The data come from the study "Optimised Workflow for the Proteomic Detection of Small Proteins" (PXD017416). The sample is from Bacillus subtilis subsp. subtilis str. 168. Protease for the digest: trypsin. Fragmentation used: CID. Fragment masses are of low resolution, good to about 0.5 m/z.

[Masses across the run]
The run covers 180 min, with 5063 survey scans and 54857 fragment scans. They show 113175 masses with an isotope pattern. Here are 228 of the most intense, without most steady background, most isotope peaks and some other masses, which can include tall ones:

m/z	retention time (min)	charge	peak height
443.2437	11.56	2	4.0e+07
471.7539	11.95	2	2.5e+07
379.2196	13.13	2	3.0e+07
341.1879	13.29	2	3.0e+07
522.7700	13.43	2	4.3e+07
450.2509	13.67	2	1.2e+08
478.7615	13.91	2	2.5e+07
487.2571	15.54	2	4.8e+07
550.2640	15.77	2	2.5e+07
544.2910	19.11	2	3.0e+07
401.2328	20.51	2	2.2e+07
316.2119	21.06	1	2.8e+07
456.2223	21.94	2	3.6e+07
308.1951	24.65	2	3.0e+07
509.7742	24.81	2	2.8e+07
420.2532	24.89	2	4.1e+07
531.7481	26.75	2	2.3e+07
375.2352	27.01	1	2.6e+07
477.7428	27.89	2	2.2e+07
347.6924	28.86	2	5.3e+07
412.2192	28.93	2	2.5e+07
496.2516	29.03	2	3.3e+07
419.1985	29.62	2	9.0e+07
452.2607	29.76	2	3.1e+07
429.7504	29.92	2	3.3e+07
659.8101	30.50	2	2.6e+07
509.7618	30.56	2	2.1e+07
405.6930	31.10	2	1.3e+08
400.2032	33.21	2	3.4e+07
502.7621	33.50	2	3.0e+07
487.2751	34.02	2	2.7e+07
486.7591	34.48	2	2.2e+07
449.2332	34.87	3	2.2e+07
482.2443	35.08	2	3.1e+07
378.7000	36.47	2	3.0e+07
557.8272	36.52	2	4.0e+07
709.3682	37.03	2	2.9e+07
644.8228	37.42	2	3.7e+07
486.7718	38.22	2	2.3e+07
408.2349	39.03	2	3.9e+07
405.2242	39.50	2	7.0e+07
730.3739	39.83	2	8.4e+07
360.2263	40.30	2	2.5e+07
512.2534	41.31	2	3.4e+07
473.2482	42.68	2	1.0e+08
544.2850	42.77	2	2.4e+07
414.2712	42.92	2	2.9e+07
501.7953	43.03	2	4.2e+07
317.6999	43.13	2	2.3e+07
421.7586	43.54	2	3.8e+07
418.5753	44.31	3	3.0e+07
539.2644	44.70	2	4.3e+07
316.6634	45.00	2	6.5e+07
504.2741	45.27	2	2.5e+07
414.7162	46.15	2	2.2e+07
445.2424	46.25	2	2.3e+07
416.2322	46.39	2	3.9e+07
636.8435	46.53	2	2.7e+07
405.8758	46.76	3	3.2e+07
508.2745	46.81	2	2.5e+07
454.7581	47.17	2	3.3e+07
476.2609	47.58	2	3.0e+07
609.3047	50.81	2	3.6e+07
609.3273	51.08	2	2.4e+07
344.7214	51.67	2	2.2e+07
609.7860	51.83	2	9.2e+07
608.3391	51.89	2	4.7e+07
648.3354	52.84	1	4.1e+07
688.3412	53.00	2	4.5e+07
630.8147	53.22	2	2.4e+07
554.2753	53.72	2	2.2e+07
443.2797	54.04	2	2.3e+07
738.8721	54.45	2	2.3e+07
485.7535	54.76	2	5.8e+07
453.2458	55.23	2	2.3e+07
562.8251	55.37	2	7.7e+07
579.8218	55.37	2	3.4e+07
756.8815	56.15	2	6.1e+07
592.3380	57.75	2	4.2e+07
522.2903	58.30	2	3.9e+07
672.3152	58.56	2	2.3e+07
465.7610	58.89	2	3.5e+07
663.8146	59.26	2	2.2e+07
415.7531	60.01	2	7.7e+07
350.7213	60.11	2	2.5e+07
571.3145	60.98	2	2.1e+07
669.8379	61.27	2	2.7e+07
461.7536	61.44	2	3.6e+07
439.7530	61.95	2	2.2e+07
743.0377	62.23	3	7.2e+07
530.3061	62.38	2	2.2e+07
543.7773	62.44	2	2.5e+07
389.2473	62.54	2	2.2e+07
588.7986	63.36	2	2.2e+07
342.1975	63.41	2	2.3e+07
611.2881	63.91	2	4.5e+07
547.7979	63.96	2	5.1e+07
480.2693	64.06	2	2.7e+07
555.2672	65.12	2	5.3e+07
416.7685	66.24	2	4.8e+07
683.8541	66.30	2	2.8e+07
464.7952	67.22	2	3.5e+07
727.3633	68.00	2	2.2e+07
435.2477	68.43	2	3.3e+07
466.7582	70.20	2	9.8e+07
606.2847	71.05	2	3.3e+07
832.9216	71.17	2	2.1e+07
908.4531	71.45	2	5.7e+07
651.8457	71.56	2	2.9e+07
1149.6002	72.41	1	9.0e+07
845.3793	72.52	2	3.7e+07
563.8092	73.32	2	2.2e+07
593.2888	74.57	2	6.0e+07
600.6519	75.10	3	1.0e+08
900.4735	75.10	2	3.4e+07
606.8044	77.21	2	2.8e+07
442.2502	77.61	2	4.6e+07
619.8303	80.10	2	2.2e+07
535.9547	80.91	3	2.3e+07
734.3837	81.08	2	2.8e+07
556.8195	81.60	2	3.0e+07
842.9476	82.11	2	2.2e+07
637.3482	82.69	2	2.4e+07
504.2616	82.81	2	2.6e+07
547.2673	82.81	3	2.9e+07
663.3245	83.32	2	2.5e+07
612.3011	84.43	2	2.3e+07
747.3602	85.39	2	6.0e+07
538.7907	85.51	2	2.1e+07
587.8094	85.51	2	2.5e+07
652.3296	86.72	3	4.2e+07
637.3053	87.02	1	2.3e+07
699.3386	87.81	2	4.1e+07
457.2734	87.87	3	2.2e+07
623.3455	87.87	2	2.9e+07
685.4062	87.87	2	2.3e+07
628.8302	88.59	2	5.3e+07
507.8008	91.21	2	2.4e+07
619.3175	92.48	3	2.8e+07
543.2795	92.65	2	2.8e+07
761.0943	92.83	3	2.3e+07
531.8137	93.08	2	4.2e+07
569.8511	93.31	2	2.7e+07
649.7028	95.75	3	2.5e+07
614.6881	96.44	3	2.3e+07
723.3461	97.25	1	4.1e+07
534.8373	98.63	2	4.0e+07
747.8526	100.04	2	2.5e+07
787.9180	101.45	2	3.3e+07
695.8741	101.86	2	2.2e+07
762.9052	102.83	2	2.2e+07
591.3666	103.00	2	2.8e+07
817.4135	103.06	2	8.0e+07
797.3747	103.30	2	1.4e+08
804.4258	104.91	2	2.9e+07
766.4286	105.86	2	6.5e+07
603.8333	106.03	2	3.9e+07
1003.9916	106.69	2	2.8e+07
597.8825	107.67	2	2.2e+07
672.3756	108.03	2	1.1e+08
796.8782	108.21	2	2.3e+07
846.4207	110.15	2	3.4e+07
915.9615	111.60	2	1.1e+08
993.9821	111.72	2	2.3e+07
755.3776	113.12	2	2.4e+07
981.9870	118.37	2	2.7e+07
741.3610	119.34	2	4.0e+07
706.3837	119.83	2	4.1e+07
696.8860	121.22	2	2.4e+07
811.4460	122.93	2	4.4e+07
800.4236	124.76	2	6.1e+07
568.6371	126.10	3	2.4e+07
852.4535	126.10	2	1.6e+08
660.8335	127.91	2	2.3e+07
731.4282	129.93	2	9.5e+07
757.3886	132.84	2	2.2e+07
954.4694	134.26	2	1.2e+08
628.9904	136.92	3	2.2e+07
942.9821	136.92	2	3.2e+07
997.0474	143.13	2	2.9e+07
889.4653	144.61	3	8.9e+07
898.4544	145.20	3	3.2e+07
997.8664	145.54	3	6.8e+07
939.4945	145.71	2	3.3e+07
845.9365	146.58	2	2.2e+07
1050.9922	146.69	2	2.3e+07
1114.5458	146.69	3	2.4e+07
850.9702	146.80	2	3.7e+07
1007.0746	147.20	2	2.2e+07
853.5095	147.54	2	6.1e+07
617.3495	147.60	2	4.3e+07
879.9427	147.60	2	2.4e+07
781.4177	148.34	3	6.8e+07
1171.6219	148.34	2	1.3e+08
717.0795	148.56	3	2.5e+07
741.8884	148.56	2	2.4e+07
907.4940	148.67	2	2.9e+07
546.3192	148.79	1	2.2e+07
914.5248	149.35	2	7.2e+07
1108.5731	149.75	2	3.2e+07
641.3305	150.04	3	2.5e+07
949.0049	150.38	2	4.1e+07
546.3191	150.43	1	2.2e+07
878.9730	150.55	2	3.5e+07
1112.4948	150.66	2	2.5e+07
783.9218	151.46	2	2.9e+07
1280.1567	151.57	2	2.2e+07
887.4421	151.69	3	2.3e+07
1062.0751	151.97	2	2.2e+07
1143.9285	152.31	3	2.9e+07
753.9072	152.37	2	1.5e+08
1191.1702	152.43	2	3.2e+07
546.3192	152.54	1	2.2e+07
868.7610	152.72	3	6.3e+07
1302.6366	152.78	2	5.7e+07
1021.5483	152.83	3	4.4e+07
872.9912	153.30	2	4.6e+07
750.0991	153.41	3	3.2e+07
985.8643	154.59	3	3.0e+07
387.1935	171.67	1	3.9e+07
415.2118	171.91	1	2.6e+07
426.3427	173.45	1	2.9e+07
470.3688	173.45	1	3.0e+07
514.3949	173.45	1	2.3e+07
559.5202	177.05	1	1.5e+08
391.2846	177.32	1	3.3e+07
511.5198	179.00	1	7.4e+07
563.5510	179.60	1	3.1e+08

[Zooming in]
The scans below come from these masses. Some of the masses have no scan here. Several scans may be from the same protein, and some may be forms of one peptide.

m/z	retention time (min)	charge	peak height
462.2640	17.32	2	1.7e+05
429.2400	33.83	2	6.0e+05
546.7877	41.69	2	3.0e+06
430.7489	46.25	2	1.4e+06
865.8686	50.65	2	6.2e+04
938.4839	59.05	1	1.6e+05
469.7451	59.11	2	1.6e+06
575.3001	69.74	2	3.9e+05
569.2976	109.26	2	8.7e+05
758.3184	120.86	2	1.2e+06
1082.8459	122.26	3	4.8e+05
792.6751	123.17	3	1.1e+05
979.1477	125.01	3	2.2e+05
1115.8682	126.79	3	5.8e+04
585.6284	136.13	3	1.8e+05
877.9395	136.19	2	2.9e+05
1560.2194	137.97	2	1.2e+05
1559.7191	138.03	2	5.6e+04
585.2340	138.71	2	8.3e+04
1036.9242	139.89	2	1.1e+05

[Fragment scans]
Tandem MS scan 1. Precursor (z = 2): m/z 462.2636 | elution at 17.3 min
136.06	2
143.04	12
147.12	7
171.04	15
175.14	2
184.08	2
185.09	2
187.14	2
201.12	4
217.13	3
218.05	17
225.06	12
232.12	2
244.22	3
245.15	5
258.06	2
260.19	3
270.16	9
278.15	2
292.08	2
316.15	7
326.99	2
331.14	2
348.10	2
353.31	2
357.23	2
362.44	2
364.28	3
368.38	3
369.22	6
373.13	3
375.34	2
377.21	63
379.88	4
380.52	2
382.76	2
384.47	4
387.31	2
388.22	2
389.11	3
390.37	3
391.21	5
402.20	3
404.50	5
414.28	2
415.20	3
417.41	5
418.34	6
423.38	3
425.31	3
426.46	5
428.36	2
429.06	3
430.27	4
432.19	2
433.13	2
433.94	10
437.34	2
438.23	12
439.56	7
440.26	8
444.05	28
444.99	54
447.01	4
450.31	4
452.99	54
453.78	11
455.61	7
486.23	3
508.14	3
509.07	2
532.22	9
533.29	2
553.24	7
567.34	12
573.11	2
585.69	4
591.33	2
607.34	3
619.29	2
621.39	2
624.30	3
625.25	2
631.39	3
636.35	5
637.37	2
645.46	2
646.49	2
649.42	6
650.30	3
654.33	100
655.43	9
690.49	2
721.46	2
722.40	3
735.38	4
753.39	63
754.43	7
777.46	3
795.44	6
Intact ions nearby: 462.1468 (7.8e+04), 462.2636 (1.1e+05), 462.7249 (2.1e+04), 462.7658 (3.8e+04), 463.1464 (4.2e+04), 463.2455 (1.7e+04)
Fragment annotation:
- y1, 147.12
- y3, 438.23
- y4, 567.34
- y5, 654.33
- y6, 753.39
- y6^2, 377.21
- y7^2, 433.94
- b2, 171.04
- b3, 270.16
- b4, 357.23
- b5, 486.23
- b7, 777.46
- y5-H2O, 636.35
- y6-H2O, 735.38
- b6-H2O, 631.39
- a2, 143.04
- precursor-H2O^2, 452.99
- imm Y, 136.06
- y5 isotope, 655.43
- y6 isotope, 754.43
Proposed peptide: GLVSEYKK (confident)
Protein: D-alanyl-D-alanine carboxypeptidase DacA (dacA, P08750)

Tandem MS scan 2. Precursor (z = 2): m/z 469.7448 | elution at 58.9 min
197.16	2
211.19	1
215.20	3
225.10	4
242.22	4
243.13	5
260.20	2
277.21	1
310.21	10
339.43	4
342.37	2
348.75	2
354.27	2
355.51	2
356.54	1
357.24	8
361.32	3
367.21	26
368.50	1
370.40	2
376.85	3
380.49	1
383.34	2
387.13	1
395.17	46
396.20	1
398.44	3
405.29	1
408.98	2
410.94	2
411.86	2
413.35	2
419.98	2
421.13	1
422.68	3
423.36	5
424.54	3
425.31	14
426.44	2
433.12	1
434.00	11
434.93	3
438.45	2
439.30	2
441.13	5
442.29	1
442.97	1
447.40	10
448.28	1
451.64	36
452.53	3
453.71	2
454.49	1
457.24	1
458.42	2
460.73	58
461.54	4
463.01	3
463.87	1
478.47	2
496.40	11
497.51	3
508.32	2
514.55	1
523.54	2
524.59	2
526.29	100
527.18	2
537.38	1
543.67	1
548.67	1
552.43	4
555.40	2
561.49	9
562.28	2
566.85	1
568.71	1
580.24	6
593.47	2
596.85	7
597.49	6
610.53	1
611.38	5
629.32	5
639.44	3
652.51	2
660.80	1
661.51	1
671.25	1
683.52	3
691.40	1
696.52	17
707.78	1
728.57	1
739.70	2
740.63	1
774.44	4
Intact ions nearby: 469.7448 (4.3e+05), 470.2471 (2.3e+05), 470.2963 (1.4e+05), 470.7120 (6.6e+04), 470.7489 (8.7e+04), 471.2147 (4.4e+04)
Fragment annotation:
- y2, 310.21
- y3, 425.31
- y4, 526.29
- y5, 639.44
- y6, 696.52
- b2, 243.13
- b4, 413.35
- b6, 629.32
- y4-H2O, 508.32
- b2-H2O, 225.10
- b4-H2O, 395.17
- b5-H2O, 496.40
- b6-H2O, 611.38
- b7-H2O, 774.44
- a2, 215.20
- precursor-H2O^2, 460.73
- b4-H2O isotope, 396.20
- y3 isotope, 426.44
- b5-H2O isotope, 497.51
- y4 isotope, 527.18
Proposed peptide: ELGLTDYK (confident)
Protein: D-alanyl-D-alanine carboxypeptidase DacA (dacA, P08750)

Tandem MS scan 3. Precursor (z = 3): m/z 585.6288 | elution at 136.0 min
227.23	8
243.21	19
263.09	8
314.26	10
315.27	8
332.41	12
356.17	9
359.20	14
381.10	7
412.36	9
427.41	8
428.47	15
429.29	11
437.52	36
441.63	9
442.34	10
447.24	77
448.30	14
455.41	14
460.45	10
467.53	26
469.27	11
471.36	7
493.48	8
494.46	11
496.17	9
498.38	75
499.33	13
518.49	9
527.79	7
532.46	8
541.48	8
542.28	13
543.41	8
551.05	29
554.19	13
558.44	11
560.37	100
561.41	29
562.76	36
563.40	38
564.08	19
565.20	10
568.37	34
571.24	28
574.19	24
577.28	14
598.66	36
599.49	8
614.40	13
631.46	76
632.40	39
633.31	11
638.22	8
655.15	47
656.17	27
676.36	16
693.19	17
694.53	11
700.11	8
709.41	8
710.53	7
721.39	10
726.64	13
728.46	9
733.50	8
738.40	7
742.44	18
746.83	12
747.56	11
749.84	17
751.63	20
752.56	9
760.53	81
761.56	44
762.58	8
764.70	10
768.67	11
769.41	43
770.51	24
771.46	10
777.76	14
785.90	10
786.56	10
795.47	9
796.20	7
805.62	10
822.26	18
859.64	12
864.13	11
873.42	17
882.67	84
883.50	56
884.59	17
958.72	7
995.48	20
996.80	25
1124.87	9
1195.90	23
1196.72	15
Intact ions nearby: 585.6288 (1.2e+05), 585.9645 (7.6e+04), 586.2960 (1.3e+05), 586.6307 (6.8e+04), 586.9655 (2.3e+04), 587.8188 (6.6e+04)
Fragment annotation:
- y3, 332.41
- y4, 447.24
- y5, 560.37
- y6, 631.46
- y7, 760.53
- y7^2, 381.10
- y8, 873.42
- y8^2, 437.52
- b2, 263.09
- b4, 493.48
- b6, 769.41
- b7, 882.67
- b8, 995.48
- b8^2, 498.38
- b9^2, 562.76
- b10^2, 598.66
- b11^2, 655.15
- y3-H2O, 314.26
- y6-NH3, 614.40
- y10-H2O^2, 541.48
- b14-H2O^2, 796.20
- y4 isotope, 448.30
- y5 isotope, 561.41
- y6 isotope, 632.40
- y7 isotope, 761.56
- b6 isotope, 770.51
- b7 isotope, 883.50
Proposed peptide: MMTEYLLLEAIDQGK (confident)
Protein: D-alanyl-D-alanine carboxypeptidase DacA (dacA, P08750)

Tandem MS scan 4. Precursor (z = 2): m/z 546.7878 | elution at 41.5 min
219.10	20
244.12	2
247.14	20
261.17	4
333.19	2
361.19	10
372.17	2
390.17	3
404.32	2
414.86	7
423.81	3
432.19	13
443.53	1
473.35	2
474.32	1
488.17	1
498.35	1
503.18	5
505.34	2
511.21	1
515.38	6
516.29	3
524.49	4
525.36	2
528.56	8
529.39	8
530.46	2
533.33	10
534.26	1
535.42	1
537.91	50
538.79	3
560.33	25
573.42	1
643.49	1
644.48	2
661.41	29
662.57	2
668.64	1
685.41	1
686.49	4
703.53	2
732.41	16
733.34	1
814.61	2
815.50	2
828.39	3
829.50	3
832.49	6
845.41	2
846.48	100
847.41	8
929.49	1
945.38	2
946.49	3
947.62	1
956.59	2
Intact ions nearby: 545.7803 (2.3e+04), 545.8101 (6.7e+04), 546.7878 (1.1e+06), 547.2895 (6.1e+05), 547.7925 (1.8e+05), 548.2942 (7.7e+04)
Fragment annotation:
- y2, 261.17
- y3, 390.17
- y4, 503.18
- y5, 560.33
- y6, 661.41
- y7, 732.41
- y8, 846.48
- y8^2, 423.81
- y9, 945.38
- y9^2, 473.35
- b2, 247.14
- b3, 361.19
- b4, 432.19
- b5, 533.33
- b8, 832.49
- b9, 946.49
- y2-NH3, 244.12
- y8-H2O, 828.39
- y8-NH3, 829.50
- b5-H2O, 515.38
- b7-NH3, 686.49
- a2, 219.10
- a3, 333.19
- a4, 404.32
- precursor-H2O^2, 537.91
- b5 isotope, 534.26
- y6 isotope, 662.57
- y7 isotope, 733.34
- y8 isotope, 847.41
- b9 isotope, 947.62
Proposed peptide: FVNATGLENK (confident)
Protein: D-alanyl-D-alanine carboxypeptidase DacA (dacA, P08750)

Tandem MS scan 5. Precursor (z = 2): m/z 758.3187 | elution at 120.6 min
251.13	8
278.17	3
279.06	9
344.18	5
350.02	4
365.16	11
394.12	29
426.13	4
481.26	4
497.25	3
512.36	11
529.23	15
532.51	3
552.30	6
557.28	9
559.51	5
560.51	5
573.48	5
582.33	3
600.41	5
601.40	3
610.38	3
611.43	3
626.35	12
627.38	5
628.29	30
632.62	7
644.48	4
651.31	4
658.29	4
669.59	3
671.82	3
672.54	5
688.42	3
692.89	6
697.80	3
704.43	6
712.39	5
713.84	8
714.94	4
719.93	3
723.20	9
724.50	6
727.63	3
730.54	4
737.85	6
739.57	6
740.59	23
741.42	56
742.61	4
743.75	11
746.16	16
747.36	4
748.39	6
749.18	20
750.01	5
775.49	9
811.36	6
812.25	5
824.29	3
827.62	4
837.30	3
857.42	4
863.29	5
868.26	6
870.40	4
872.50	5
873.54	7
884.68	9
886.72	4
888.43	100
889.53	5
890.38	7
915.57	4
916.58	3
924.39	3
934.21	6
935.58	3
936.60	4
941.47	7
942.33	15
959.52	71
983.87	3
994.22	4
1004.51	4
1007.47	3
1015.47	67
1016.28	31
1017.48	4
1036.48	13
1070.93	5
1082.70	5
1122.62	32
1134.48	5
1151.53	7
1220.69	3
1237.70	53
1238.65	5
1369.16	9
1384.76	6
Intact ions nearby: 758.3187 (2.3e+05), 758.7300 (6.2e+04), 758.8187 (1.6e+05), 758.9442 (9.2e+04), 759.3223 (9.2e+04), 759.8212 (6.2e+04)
Fragment annotation:
- y2, 278.17
- y3, 365.16
- y4, 512.36
- y5, 626.35
- y6, 741.42
- y7, 888.43
- y8, 959.52
- y9, 1122.62
- y10, 1237.70
- y11, 1384.76
- b2, 279.06
- b3, 394.12
- b4, 557.28
- b5, 628.29
- b6, 775.49
- b7, 890.38
- b8, 1004.51
- b9, 1151.53
- y7-H2O, 870.40
- y8-H2O, 941.47
- y8-NH3, 942.33
- b7-H2O, 872.50
- b9-NH3, 1134.48
- a2, 251.13
- a4, 529.23
- precursor-H2O^2, 749.18
- y5 isotope, 627.38
- y6 isotope, 742.61
- y7 isotope, 889.53
Proposed peptide: MFDYAFDNFSMK (confident)
Protein: D-alanyl-D-alanine carboxypeptidase DacA (dacA, P08750)

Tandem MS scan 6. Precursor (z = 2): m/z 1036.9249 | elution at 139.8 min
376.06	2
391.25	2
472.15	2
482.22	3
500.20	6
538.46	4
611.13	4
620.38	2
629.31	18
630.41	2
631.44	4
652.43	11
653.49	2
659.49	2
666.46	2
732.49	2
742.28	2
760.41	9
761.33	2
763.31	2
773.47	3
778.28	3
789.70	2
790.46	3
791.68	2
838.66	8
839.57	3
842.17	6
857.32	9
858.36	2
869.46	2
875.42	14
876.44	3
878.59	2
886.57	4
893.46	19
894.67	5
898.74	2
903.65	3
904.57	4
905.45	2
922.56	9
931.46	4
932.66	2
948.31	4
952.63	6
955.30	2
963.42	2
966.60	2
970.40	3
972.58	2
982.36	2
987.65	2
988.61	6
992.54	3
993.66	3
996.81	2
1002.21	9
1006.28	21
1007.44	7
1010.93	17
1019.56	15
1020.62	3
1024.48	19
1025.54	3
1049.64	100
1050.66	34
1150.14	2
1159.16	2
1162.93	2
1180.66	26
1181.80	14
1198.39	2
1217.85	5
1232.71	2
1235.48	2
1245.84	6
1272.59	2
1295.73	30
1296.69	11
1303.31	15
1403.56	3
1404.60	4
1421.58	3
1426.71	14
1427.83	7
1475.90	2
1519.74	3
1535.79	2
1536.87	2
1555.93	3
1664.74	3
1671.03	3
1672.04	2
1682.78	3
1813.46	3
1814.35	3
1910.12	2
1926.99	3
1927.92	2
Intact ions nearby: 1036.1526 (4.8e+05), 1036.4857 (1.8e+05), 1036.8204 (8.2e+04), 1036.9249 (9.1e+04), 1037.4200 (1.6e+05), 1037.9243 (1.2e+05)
Fragment annotation:
- y4, 538.46
- y5, 652.43
- y6, 838.66
- y7, 952.63
- y8, 1049.64
- y9, 1180.66
- y10, 1295.73
- y11, 1426.71
- y12, 1555.93
- b7, 778.28
- b9, 1024.48
- b12, 1421.58
- b13, 1535.79
- b14, 1682.78
- b5-H2O, 500.20
- b6-H2O, 629.31
- b7-H2O, 760.41
- b8-H2O, 875.42
- b9-H2O, 1006.28
- b12-H2O, 1403.56
- b12-NH3, 1404.60
- b14-H2O, 1664.74
- b8 or y14^2, 893.46
- b6-H2O isotope, 630.41
- y5 isotope, 653.49
- y6 isotope, 839.57
- b8-H2O isotope, 876.44
- b9-H2O isotope, 1007.44
- b9 isotope, 1025.54
- y8 isotope, 1050.66
- y9 isotope, 1181.80
- y10 isotope, 1296.69
- y11 isotope, 1427.83
- b13 isotope, 1536.87
Proposed peptide: EGTDDEMDMPNWNFMLK (confident)
Protein: D-alanyl-D-alanine carboxypeptidase DacA (dacA, P08750)

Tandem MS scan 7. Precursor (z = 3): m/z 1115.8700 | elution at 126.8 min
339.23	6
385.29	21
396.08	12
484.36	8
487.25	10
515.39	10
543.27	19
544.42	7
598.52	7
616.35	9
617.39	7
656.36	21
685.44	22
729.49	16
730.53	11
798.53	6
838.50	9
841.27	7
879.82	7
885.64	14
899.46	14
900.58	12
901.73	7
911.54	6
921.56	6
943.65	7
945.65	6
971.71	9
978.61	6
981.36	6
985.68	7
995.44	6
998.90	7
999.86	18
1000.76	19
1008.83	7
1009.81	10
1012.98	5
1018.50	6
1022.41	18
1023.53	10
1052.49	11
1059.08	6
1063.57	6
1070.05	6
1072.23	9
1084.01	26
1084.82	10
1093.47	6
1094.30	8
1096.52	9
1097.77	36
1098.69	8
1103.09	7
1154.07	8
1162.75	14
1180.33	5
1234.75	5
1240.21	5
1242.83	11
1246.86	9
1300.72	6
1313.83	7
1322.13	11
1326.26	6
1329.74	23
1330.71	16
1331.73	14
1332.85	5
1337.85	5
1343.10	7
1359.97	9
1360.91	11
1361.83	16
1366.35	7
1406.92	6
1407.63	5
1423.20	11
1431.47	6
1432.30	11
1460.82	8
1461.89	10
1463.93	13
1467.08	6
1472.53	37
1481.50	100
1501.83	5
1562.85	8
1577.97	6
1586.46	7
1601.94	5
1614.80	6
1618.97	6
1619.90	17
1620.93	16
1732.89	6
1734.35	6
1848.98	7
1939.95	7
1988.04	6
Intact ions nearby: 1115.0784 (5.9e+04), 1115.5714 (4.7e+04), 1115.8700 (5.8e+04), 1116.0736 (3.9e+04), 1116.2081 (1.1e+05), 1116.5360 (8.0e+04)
Fragment annotation:
- y3, 385.29
- y4, 484.36
- y5, 598.52
- y6, 685.44
- y7, 798.53
- y8, 885.64
- y11, 1242.83
- y12, 1329.74
- y20^2, 1162.75
- b7, 921.56
- b8, 1022.41
- b10, 1234.75
- b17^2, 1052.49
- b25^2, 1481.50
- b27^2, 1586.46
- y27-H2O^2, 1614.80
- b22-H2O^2, 1322.13
- b25-H2O^2, 1472.53
- b8 isotope, 1023.53
- y12 isotope, 1330.71
Proposed peptide: VKWDQTYTPDDYVYEISQDNSLSNVPLR (confident)
Protein: D-alanyl-D-alanine carboxypeptidase DacA (dacA, P08750)

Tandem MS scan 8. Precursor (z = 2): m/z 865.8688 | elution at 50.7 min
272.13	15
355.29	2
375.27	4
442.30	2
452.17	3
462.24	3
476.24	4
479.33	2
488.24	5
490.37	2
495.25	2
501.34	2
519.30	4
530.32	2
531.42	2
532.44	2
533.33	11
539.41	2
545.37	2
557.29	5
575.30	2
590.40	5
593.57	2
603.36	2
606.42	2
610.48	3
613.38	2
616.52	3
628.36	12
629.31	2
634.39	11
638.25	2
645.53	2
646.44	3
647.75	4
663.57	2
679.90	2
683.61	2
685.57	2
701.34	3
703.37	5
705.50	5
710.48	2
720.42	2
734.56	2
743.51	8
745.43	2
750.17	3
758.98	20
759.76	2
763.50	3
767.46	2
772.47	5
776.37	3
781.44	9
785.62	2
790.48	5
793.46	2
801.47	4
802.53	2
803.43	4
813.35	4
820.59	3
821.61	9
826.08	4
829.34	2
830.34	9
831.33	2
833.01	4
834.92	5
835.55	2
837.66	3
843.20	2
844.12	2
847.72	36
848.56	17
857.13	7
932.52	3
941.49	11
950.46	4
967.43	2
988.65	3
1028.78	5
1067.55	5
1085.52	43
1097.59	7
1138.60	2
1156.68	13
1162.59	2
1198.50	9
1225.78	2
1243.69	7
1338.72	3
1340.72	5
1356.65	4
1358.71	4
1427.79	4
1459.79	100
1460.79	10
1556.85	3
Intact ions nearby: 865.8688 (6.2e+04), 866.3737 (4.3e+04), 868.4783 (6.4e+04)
Fragment annotation:
- y3, 375.27
- y4, 476.24
- y5, 533.33
- y6, 634.39
- y7, 781.44
- y8, 941.49
- y10, 1085.52
- y11, 1156.68
- y12, 1243.69
- y13, 1358.71
- y13^2, 679.90
- y14, 1459.79
- b3, 272.13
- b5, 488.24
- b6, 575.30
- b7, 646.44
- b8, 703.37
- b9, 790.48
- b10, 950.46
- b11, 1097.59
- b12, 1198.50
- b14, 1356.65
- y7-H2O, 763.50
- y10-H2O, 1067.55
- y11-H2O, 1138.60
- y13-H2O, 1340.72
- b4-H2O, 355.29
- b6-H2O, 557.29
- b7-H2O, 628.36
- b9-H2O, 772.47
- b7-H2O isotope, 629.31
- y14 isotope, 1460.79
Proposed peptide: [+26.0157]-TGSTDSAGSC[+57.0215]FTGTAER (fairly confident)
Protein: D-alanyl-D-alanine carboxypeptidase DacA (dacA, P08750)

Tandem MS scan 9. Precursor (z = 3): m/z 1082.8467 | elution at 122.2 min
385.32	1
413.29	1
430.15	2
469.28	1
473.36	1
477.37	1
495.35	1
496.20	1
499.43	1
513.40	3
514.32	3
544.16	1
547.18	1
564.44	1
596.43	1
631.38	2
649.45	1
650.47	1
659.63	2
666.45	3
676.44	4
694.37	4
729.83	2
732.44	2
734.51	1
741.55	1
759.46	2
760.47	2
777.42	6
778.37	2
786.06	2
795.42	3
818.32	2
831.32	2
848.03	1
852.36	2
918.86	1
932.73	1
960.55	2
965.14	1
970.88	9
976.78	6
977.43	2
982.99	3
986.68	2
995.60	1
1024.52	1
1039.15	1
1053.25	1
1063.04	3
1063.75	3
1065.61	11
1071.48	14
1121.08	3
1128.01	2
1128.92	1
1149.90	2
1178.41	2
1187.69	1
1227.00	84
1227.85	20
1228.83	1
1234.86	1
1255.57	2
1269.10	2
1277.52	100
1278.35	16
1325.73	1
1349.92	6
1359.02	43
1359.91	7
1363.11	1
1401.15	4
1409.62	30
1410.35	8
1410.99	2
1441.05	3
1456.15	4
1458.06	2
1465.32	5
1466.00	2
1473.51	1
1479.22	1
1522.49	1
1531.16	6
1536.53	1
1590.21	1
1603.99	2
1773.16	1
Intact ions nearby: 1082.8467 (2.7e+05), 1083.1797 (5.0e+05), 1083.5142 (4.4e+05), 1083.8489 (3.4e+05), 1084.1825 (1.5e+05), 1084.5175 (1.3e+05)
Fragment annotation:
- y4, 513.40
- y13^2, 729.83
- y18^2, 1063.04
- y20^2, 1178.41
- y21^2, 1227.00
- y22^2, 1277.52
- y23^2, 1359.02
- y24^2, 1409.62
- y26^2, 1531.16
- b5, 694.37
Proposed peptide: WDQTYTPDDYVYEISQDNSLSNVPLRK (fairly confident)
Protein: D-alanyl-D-alanine carboxypeptidase DacA (dacA, P08750)

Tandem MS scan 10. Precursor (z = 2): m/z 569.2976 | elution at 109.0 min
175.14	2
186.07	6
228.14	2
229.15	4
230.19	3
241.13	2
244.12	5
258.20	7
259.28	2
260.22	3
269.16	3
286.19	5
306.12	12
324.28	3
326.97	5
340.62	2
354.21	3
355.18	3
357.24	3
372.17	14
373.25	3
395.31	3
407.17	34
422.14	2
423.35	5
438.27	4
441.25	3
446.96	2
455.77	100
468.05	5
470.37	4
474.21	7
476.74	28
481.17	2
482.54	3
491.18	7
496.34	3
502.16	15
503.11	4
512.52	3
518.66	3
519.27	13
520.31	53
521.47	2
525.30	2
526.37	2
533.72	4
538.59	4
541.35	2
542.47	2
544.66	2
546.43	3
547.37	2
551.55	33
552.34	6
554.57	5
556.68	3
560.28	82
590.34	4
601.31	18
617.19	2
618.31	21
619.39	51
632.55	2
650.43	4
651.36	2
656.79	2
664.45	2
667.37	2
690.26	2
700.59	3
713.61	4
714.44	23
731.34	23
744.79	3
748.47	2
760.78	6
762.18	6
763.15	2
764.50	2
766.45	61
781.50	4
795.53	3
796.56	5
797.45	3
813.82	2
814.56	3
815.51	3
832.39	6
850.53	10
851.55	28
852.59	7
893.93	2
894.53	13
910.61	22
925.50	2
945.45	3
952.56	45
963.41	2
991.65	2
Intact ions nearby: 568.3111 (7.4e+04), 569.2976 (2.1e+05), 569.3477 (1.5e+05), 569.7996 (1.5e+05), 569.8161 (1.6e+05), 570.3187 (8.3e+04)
Fragment annotation:
- y1, 175.14
- y2, 306.12
- y3, 407.17
- y4, 520.31
- y5, 619.39
- y6, 766.45
- y7, 952.56
- y7^2, 476.74
- b2, 186.07
- b3, 372.17
- b4, 519.27
- b5, 618.31
- b6, 731.34
- b7, 832.39
- b8, 963.41
- y6-H2O, 748.47
- b3-H2O, 354.21
- b4-NH3, 502.16
- b6-NH3, 714.44
- b8-H2O, 945.45
- b5-NH3 or y5-H2O, 601.31
- precursor-H2O^2, 560.28
- b3 isotope, 373.25
- b4-NH3 isotope, 503.11
- y4 isotope, 521.47
Proposed peptide: ANWFVLTMR (confident)
Protein: D-alanyl-D-alanine carboxypeptidase DacA (dacA, P08750)

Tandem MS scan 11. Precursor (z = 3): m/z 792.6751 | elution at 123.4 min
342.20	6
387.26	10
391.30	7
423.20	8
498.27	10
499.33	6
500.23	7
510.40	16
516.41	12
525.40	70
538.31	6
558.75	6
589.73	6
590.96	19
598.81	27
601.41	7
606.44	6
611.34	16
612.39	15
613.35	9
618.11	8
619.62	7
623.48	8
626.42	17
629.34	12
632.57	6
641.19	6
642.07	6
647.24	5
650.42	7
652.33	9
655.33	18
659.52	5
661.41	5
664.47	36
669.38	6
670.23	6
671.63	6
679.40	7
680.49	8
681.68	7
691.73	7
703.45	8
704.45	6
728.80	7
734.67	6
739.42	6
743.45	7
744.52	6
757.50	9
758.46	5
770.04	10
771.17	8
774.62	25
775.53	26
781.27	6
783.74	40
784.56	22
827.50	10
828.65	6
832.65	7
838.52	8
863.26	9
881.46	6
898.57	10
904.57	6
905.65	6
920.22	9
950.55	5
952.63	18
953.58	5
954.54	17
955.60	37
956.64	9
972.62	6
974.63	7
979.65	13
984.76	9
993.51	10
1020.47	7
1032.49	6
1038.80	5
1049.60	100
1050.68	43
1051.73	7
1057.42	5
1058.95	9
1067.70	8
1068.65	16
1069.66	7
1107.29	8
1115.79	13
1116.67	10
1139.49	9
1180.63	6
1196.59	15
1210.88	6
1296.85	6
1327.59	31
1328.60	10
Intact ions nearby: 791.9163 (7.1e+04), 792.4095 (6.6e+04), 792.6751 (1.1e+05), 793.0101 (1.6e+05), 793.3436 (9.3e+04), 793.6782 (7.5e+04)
Against scan 6, the neutral mass is about 303.17 Da heavier. Recurring here: that scan's y4, y5, y6, y7, y8 and y9. Moved by the same mass: that scan's b9 to 1327.59 (b11 here).
Fragment annotation:
- y3, 391.30
- y4, 538.31
- y5, 652.33
- y6, 838.52
- y7, 952.63
- y8, 1049.60
- y8^2, 525.40
- y9, 1180.63
- y9^2, 590.96
- y16^2, 972.62
- b8, 950.55
- b10, 1196.59
- b10^2, 598.81
- b11, 1327.59
- b11^2, 664.47
- b13^2, 770.04
- b14^2, 863.26
- b15^2, 920.22
- b16^2, 993.51
- b17^2, 1058.95
- b18^2, 1115.79
- b11-H2O^2, 655.33
- y7 isotope, 953.58
- y8 isotope, 1050.68
- b11 isotope, 1328.60
Proposed peptide: FREGTDDEMDMPNWNFMLK (confident)
Protein: D-alanyl-D-alanine carboxypeptidase DacA (dacA, P08750)

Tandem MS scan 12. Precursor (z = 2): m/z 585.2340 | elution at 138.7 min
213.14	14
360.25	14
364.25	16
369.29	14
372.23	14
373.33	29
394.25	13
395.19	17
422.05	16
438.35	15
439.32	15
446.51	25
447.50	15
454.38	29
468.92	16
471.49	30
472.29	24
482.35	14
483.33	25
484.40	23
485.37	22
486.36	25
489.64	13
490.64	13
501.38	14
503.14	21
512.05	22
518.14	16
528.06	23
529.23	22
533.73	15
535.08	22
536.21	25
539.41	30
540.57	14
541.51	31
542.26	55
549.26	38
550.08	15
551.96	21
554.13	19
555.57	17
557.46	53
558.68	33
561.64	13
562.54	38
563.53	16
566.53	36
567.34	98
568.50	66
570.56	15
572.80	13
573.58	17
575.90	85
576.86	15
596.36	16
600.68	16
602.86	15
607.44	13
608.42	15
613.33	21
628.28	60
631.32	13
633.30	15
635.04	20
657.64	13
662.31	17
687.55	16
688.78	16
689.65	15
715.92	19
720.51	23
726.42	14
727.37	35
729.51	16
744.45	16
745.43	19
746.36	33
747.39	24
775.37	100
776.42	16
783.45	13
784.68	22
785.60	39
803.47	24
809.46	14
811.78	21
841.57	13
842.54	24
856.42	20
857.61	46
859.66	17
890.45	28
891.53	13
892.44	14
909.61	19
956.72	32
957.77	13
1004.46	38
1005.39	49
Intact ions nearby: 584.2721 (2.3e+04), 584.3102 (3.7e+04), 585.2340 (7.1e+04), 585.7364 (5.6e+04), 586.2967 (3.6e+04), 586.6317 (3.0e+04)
Compared with scan 5, the neutral mass is about 346.17 Da lighter. The peaks in common include that scan's b3, b5, b6, b7 and b8. Shifted by that mass: scan 5's y6 to 395.19 (y3 here), y7 to 542.26 (y4 here), y8 to 613.33 (y5 here), y9 to 776.42 (y6 here).
Fragment annotation:
- y3, 395.19
- y4, 542.26
- y5, 613.33
- y6, 776.42
- b3, 394.25
- b5, 628.28
- b6, 775.37
- b7, 890.45
- b8, 1004.46
Proposed peptide: MFDYAFDNF (confident)
Protein: D-alanyl-D-alanine carboxypeptidase DacA (dacA, P08750)

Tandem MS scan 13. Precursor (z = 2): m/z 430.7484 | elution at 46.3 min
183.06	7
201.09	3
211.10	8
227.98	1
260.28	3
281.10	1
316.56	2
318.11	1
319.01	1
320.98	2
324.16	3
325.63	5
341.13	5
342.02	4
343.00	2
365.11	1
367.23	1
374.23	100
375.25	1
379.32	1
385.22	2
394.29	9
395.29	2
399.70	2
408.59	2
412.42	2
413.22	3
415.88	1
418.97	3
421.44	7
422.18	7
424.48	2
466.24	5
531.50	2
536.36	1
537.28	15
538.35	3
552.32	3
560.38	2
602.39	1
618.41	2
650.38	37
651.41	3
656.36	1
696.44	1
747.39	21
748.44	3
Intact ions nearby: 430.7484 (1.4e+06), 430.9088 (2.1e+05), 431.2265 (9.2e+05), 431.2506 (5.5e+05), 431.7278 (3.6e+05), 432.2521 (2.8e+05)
Fragment annotation:
- y4, 466.24
- y5, 537.28
- y6, 650.38
- y6^2, 325.63
- y7, 747.39
- y7^2, 374.23
- b2, 211.10
- b3, 324.16
- b4, 395.29
- a2, 183.06
- y5 isotope, 538.35
- y6 isotope, 651.41
- y7 isotope, 748.44
Proposed peptide: LPIASMTK (confident)
Protein: D-alanyl-D-alanine carboxypeptidase DacA (dacA, P08750)

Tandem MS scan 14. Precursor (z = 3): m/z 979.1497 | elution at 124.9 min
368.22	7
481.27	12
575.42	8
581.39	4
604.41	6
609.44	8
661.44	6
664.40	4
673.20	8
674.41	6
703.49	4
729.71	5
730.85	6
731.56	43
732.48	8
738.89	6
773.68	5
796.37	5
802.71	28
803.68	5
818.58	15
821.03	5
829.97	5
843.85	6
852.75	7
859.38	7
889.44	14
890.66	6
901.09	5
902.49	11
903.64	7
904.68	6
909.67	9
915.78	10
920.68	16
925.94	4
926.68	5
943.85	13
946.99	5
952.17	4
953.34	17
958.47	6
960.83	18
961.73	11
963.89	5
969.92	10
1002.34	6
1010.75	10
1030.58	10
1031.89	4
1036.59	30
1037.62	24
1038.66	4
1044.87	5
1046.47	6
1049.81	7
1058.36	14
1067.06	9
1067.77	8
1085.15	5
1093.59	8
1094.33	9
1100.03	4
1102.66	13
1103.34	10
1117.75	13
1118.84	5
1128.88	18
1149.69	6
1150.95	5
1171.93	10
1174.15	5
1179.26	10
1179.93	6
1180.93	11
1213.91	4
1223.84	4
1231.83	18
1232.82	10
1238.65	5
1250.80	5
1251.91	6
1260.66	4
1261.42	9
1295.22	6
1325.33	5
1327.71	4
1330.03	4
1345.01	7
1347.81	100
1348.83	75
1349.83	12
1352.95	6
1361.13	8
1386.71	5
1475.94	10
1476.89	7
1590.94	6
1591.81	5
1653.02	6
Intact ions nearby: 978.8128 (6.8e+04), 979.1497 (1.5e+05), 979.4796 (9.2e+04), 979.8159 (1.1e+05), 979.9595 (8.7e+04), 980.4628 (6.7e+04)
Fragment annotation:
- y5, 575.42
- y7, 731.56
- y8, 802.71
- y9, 915.78
- y10, 1030.58
- y11, 1117.75
- y12, 1231.83
- y13^2, 673.20
- y21^2, 1128.88
- y22^2, 1179.26
- y23^2, 1260.66
- y24^2, 1325.33
- b11, 1223.84
- b12, 1386.71
- b14, 1590.94
- b15^2, 852.75
- b16^2, 909.67
- b17^2, 953.34
- b18^2, 1010.75
- b19^2, 1067.06
- b20^2, 1102.66
- b22^2, 1180.93
- b6-H2O, 661.44
- b19-H2O^2, 1058.36
- b20-H2O^2, 1093.59
- b22-H2O^2, 1171.93
- y7 isotope, 732.48
- y8 isotope, 803.68
- y11 isotope, 1118.84
- y12 isotope, 1232.82
- b14 isotope, 1591.81
Proposed peptide: LTAEYTGDEKDYGFLNSDLAGVDLVTK picked at isotope +1 (confident)
Protein: D-alanyl-D-alanine carboxypeptidase DacA (dacA, P08750)

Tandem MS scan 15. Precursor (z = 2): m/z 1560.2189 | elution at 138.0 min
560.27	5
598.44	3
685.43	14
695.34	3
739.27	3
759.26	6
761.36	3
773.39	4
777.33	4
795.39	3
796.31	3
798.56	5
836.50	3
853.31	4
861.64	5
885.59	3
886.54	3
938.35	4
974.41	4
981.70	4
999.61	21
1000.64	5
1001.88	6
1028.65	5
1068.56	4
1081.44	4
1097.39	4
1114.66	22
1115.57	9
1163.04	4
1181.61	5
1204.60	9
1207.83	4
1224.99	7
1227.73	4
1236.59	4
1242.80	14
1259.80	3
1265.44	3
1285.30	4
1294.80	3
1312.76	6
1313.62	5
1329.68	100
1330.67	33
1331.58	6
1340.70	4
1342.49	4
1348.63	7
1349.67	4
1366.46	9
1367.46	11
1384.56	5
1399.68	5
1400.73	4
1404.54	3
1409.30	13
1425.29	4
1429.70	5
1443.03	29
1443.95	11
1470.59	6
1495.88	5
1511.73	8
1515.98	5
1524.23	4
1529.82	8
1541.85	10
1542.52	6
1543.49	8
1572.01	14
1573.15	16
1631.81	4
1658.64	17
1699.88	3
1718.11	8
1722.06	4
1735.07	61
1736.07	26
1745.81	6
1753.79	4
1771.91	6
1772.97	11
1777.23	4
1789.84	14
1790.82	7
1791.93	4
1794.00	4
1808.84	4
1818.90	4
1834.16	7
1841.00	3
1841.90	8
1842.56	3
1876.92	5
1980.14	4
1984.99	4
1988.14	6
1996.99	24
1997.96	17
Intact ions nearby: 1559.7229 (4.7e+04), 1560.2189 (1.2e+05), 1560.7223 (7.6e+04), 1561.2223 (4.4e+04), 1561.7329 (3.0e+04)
Fragment annotation:
- y5, 598.44
- y6, 685.43
- y7, 798.56
- y8, 885.59
- y9, 999.61
- y10, 1114.66
- y11, 1242.80
- y12, 1329.68
- y13, 1443.03
- y14, 1572.01
- y15, 1735.07
- y17, 1996.99
- y24^2, 1409.30
- b6, 795.39
- b11, 1384.56
- b14, 1789.84
- b15, 1876.92
- y9-H2O, 981.70
- y12-NH3, 1312.76
- b6-H2O, 777.33
- b11-H2O, 1366.46
- b11-NH3, 1367.46
- b12-H2O, 1529.82
- b13-H2O, 1658.64
- b14-H2O, 1771.91
- b14-NH3, 1772.97
- y9 isotope, 1000.64
- y10 isotope, 1115.57
- y12-NH3 isotope, 1313.62
- y12 isotope, 1330.67
- y13 isotope, 1443.95
- y14 isotope, 1573.15
- y15 isotope, 1736.07
- b14 isotope, 1790.82
- y17 isotope, 1997.96
Proposed peptide: WDQTYTPDDYVYEISQDNSLSNVPLR picked at isotope +1 (confident)
Protein: D-alanyl-D-alanine carboxypeptidase DacA (dacA, P08750)

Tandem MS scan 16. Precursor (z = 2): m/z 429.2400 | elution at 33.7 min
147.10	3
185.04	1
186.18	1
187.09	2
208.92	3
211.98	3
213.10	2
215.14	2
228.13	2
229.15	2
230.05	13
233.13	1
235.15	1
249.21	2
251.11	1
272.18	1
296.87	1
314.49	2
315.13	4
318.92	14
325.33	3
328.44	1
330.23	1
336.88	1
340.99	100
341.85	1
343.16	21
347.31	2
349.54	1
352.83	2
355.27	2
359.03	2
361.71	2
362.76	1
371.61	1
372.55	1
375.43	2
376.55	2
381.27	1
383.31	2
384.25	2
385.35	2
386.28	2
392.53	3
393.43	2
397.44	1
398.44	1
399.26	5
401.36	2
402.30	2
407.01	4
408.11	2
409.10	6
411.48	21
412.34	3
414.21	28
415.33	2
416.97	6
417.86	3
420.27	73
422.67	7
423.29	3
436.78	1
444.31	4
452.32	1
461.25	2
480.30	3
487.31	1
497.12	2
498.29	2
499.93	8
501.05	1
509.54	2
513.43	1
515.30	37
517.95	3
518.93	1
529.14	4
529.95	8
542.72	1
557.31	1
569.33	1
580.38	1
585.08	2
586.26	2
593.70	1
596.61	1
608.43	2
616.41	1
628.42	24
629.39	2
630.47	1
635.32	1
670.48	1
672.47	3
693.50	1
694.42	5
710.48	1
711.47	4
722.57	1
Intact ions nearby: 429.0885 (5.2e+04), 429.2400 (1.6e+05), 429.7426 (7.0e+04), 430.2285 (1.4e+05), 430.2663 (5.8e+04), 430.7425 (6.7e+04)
Fragment annotation:
- y1, 147.10
- y4, 414.21
- y5, 515.30
- y6, 628.42
- b2, 230.05
- b4, 444.31
- b7, 711.47
- y2-H2O, 228.13
- b2-H2O, 211.98
- b7-NH3, 694.42
- a3, 315.13
- b3 or y3, 343.16
- precursor-H2O^2, 420.27
- y4 isotope, 415.33
- y6 isotope, 629.39
Proposed peptide: DNLTAPVK (confident)
Protein: D-alanyl-D-alanine carboxypeptidase DacA (dacA, P08750)

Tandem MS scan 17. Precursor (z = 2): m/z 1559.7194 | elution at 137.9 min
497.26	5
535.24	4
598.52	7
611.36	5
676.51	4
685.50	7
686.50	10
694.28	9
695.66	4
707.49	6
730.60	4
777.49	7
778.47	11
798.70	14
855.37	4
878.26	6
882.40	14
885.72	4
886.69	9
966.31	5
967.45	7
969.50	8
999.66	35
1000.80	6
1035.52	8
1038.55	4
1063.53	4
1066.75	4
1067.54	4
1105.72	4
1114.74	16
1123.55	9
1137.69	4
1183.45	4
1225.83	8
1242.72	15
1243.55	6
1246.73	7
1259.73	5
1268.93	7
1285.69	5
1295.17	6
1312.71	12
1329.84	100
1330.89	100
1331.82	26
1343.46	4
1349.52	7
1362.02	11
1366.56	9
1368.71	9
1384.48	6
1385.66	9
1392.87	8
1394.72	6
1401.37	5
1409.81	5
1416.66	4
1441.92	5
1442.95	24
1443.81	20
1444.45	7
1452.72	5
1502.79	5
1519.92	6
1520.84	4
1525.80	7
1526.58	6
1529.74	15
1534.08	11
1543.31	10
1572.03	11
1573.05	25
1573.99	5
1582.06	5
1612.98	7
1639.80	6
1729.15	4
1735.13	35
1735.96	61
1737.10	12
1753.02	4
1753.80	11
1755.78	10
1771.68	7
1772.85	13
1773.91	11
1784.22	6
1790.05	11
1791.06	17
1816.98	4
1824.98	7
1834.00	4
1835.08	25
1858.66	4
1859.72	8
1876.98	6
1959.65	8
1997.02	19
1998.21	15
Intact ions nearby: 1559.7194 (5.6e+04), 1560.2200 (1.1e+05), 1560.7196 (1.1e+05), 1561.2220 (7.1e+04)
Compared with scan 7, the neutral mass is about 227.16 Da lighter. Recurring here: that scan's y5, y6, y7, y8, y11 and y12. Moved by the same mass: scan 7's b7 to 694.28 (b5 here).
Fragment annotation:
- y5, 598.52
- y6, 685.50
- y7, 798.70
- y8, 885.72
- y9, 999.66
- y10, 1114.74
- y11, 1242.72
- y12, 1329.84
- y13, 1442.95
- y14, 1572.03
- y15, 1735.13
- y16, 1834.00
- y17, 1997.02
- b5, 694.28
- b10, 1285.69
- b14, 1790.05
- b15, 1876.98
- y11-NH3, 1225.83
- y12-NH3, 1312.71
- y16-NH3, 1816.98
- b5-H2O, 676.51
- b6-H2O, 777.49
- b6-NH3, 778.47
- b11-H2O, 1366.56
- b12-H2O, 1529.74
- b14-NH3, 1772.85
- a12, 1519.92
- y9 isotope, 1000.80
- y11 isotope, 1243.55
- y12 isotope, 1330.89
- y13 isotope, 1443.81
- b14-NH3 isotope, 1773.91
- y17 isotope, 1998.21
Proposed peptide: WDQTYTPDDYVYEISQDNSLSNVPLR (confident)
Protein: D-alanyl-D-alanine carboxypeptidase DacA (dacA, P08750)

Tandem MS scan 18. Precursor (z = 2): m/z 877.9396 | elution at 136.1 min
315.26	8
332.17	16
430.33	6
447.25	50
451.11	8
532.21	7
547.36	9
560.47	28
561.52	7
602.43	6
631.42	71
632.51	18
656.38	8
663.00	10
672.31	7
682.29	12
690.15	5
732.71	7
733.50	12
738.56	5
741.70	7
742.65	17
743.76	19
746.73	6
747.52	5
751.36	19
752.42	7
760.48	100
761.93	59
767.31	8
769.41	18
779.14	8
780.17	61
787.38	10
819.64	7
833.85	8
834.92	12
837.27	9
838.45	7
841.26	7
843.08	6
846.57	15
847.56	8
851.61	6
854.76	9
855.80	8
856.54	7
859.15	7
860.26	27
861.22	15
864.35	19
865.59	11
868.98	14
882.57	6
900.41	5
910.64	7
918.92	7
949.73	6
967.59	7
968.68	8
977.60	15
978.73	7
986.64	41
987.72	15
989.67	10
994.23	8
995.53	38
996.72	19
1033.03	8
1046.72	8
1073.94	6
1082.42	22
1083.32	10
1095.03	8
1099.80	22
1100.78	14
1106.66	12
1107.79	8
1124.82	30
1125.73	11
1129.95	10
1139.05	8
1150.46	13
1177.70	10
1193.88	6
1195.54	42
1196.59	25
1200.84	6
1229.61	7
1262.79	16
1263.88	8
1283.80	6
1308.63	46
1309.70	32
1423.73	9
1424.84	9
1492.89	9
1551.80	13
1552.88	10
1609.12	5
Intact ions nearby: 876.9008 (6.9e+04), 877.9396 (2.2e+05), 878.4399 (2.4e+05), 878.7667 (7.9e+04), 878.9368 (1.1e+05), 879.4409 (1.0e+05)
Same neutral mass as scan 3, at another charge and at about the same time. Recurring here: that scan's b6, b7, b8, y3, y4, y5, y6 and y7.
Fragment annotation:
- y3, 332.17
- y4, 447.25
- y5, 560.47
- y6, 631.42
- y7, 760.48
- y9, 986.64
- y10, 1099.80
- y11, 1262.79
- y13, 1492.89
- b5, 656.38
- b6, 769.41
- b7, 882.57
- b8, 995.53
- b9, 1124.82
- b10, 1195.54
- b11, 1308.63
- b12, 1423.73
- b13, 1551.80
- y3-NH3, 315.26
- y4-NH3, 430.33
- y8-NH3, 856.54
- y9-H2O, 968.68
- b6-H2O, 751.36
- b7-H2O, 864.35
- b8-H2O, 977.60
- b9-H2O, 1106.66
- b10-H2O, 1177.70
- a8, 967.59
- precursor-H2O^2, 868.98
- y5 isotope, 561.52
- y6 isotope, 632.51
- b6-H2O isotope, 752.42
- b8-H2O isotope, 978.73
- y9 isotope, 987.72
- b8 isotope, 996.72
- y10 isotope, 1100.78
- b9-H2O isotope, 1107.79
- b9 isotope, 1125.73
- b10 isotope, 1196.59
- y11 isotope, 1263.88
- b11 isotope, 1309.70
- b12 isotope, 1424.84
- b13 isotope, 1552.88
Proposed peptide: MMTEYLLLEAIDQGK (confident)
Protein: D-alanyl-D-alanine carboxypeptidase DacA (dacA, P08750)

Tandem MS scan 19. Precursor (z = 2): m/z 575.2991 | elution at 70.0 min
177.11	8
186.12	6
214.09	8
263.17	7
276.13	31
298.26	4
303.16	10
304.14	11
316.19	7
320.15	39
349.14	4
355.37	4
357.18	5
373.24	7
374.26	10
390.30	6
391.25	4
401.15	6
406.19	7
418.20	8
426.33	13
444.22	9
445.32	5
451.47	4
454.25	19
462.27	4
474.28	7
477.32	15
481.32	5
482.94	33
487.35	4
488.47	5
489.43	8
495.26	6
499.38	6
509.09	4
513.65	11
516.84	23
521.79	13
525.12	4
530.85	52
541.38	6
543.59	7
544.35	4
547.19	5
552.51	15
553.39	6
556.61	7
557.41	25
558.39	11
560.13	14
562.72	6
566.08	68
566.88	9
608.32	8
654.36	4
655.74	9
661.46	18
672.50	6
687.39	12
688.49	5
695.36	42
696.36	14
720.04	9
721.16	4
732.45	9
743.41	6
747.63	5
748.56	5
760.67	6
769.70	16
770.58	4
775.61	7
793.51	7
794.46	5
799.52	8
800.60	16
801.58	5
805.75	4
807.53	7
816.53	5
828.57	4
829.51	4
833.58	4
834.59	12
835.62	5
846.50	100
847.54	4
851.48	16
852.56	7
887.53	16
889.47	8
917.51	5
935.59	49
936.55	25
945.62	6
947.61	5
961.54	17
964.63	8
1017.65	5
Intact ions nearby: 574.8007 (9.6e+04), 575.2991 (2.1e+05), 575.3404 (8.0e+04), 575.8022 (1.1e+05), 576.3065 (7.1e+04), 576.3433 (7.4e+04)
Against scan 4, this peptide measures about 57.02 Da heavier. The peaks in common include that scan's y5, y6, y7, y8 and y9. Moved by the same mass: scan 4's b2 to 304.14, b3 to 418.20, b4 to 489.43, b8 to 889.47.
Fragment annotation:
- y5, 560.13
- y6, 661.46
- y7, 732.45
- y8, 846.50
- y9, 945.62
- b2, 304.14
- b3, 418.20
- b4, 489.43
- b8, 889.47
- y3-NH3, 373.24
- b3-NH3, 401.15
- b7-NH3, 743.41
- a1, 177.11
- a2, 276.13
- precursor-H2O^2, 566.08
- y8 isotope, 847.54
Proposed peptide: [+57.0215]-FVNATGLENK (leaning)
Protein: D-alanyl-D-alanine carboxypeptidase DacA (dacA, P08750), if the peptide is right

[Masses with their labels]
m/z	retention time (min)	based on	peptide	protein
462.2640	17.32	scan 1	GLVSEYKK	dacA
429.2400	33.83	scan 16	DNLTAPVK	dacA
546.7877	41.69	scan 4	FVNATGLENK	dacA
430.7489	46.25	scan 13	LPIASMTK	dacA
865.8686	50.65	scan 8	[+26.0157]-TGSTDSAGSC[+57.0215]FTGTAER	dacA
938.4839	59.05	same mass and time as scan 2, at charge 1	ELGLTDYK	dacA
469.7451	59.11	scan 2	ELGLTDYK	dacA
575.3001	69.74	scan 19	[+57.0215]-FVNATGLENK (uncertain)	dacA, if the peptide is right
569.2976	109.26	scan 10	ANWFVLTMR	dacA
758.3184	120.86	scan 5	MFDYAFDNFSMK	dacA
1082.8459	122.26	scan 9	WDQTYTPDDYVYEISQDNSLSNVPLRK	dacA
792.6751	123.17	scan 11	FREGTDDEMDMPNWNFMLK	dacA
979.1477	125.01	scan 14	LTAEYTGDEKDYGFLNSDLAGVDLVTK picked at isotope +1	dacA
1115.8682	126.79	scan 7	VKWDQTYTPDDYVYEISQDNSLSNVPLR	dacA
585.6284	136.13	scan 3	MMTEYLLLEAIDQGK	dacA
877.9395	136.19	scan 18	MMTEYLLLEAIDQGK	dacA
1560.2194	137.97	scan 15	WDQTYTPDDYVYEISQDNSLSNVPLR picked at isotope +1	dacA
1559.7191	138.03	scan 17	WDQTYTPDDYVYEISQDNSLSNVPLR	dacA
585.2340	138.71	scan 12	MFDYAFDNF	dacA
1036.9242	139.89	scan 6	EGTDDEMDMPNWNFMLK	dacA

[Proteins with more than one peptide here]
- Scans 1, 2, 3, 4, 5, 6, 7, 8, 9, 10, 11, 12, 13, 14, 15, 16, 17 and 18: 16 peptides of D-alanyl-D-alanine carboxypeptidase DacA (dacA, P08750). These scans cover residues 63-114, 160-177, 225-251, 259-275, 302-313, 367-374, 382-408 and 414-422 of its 443 residues. Scan 19 may belong here too.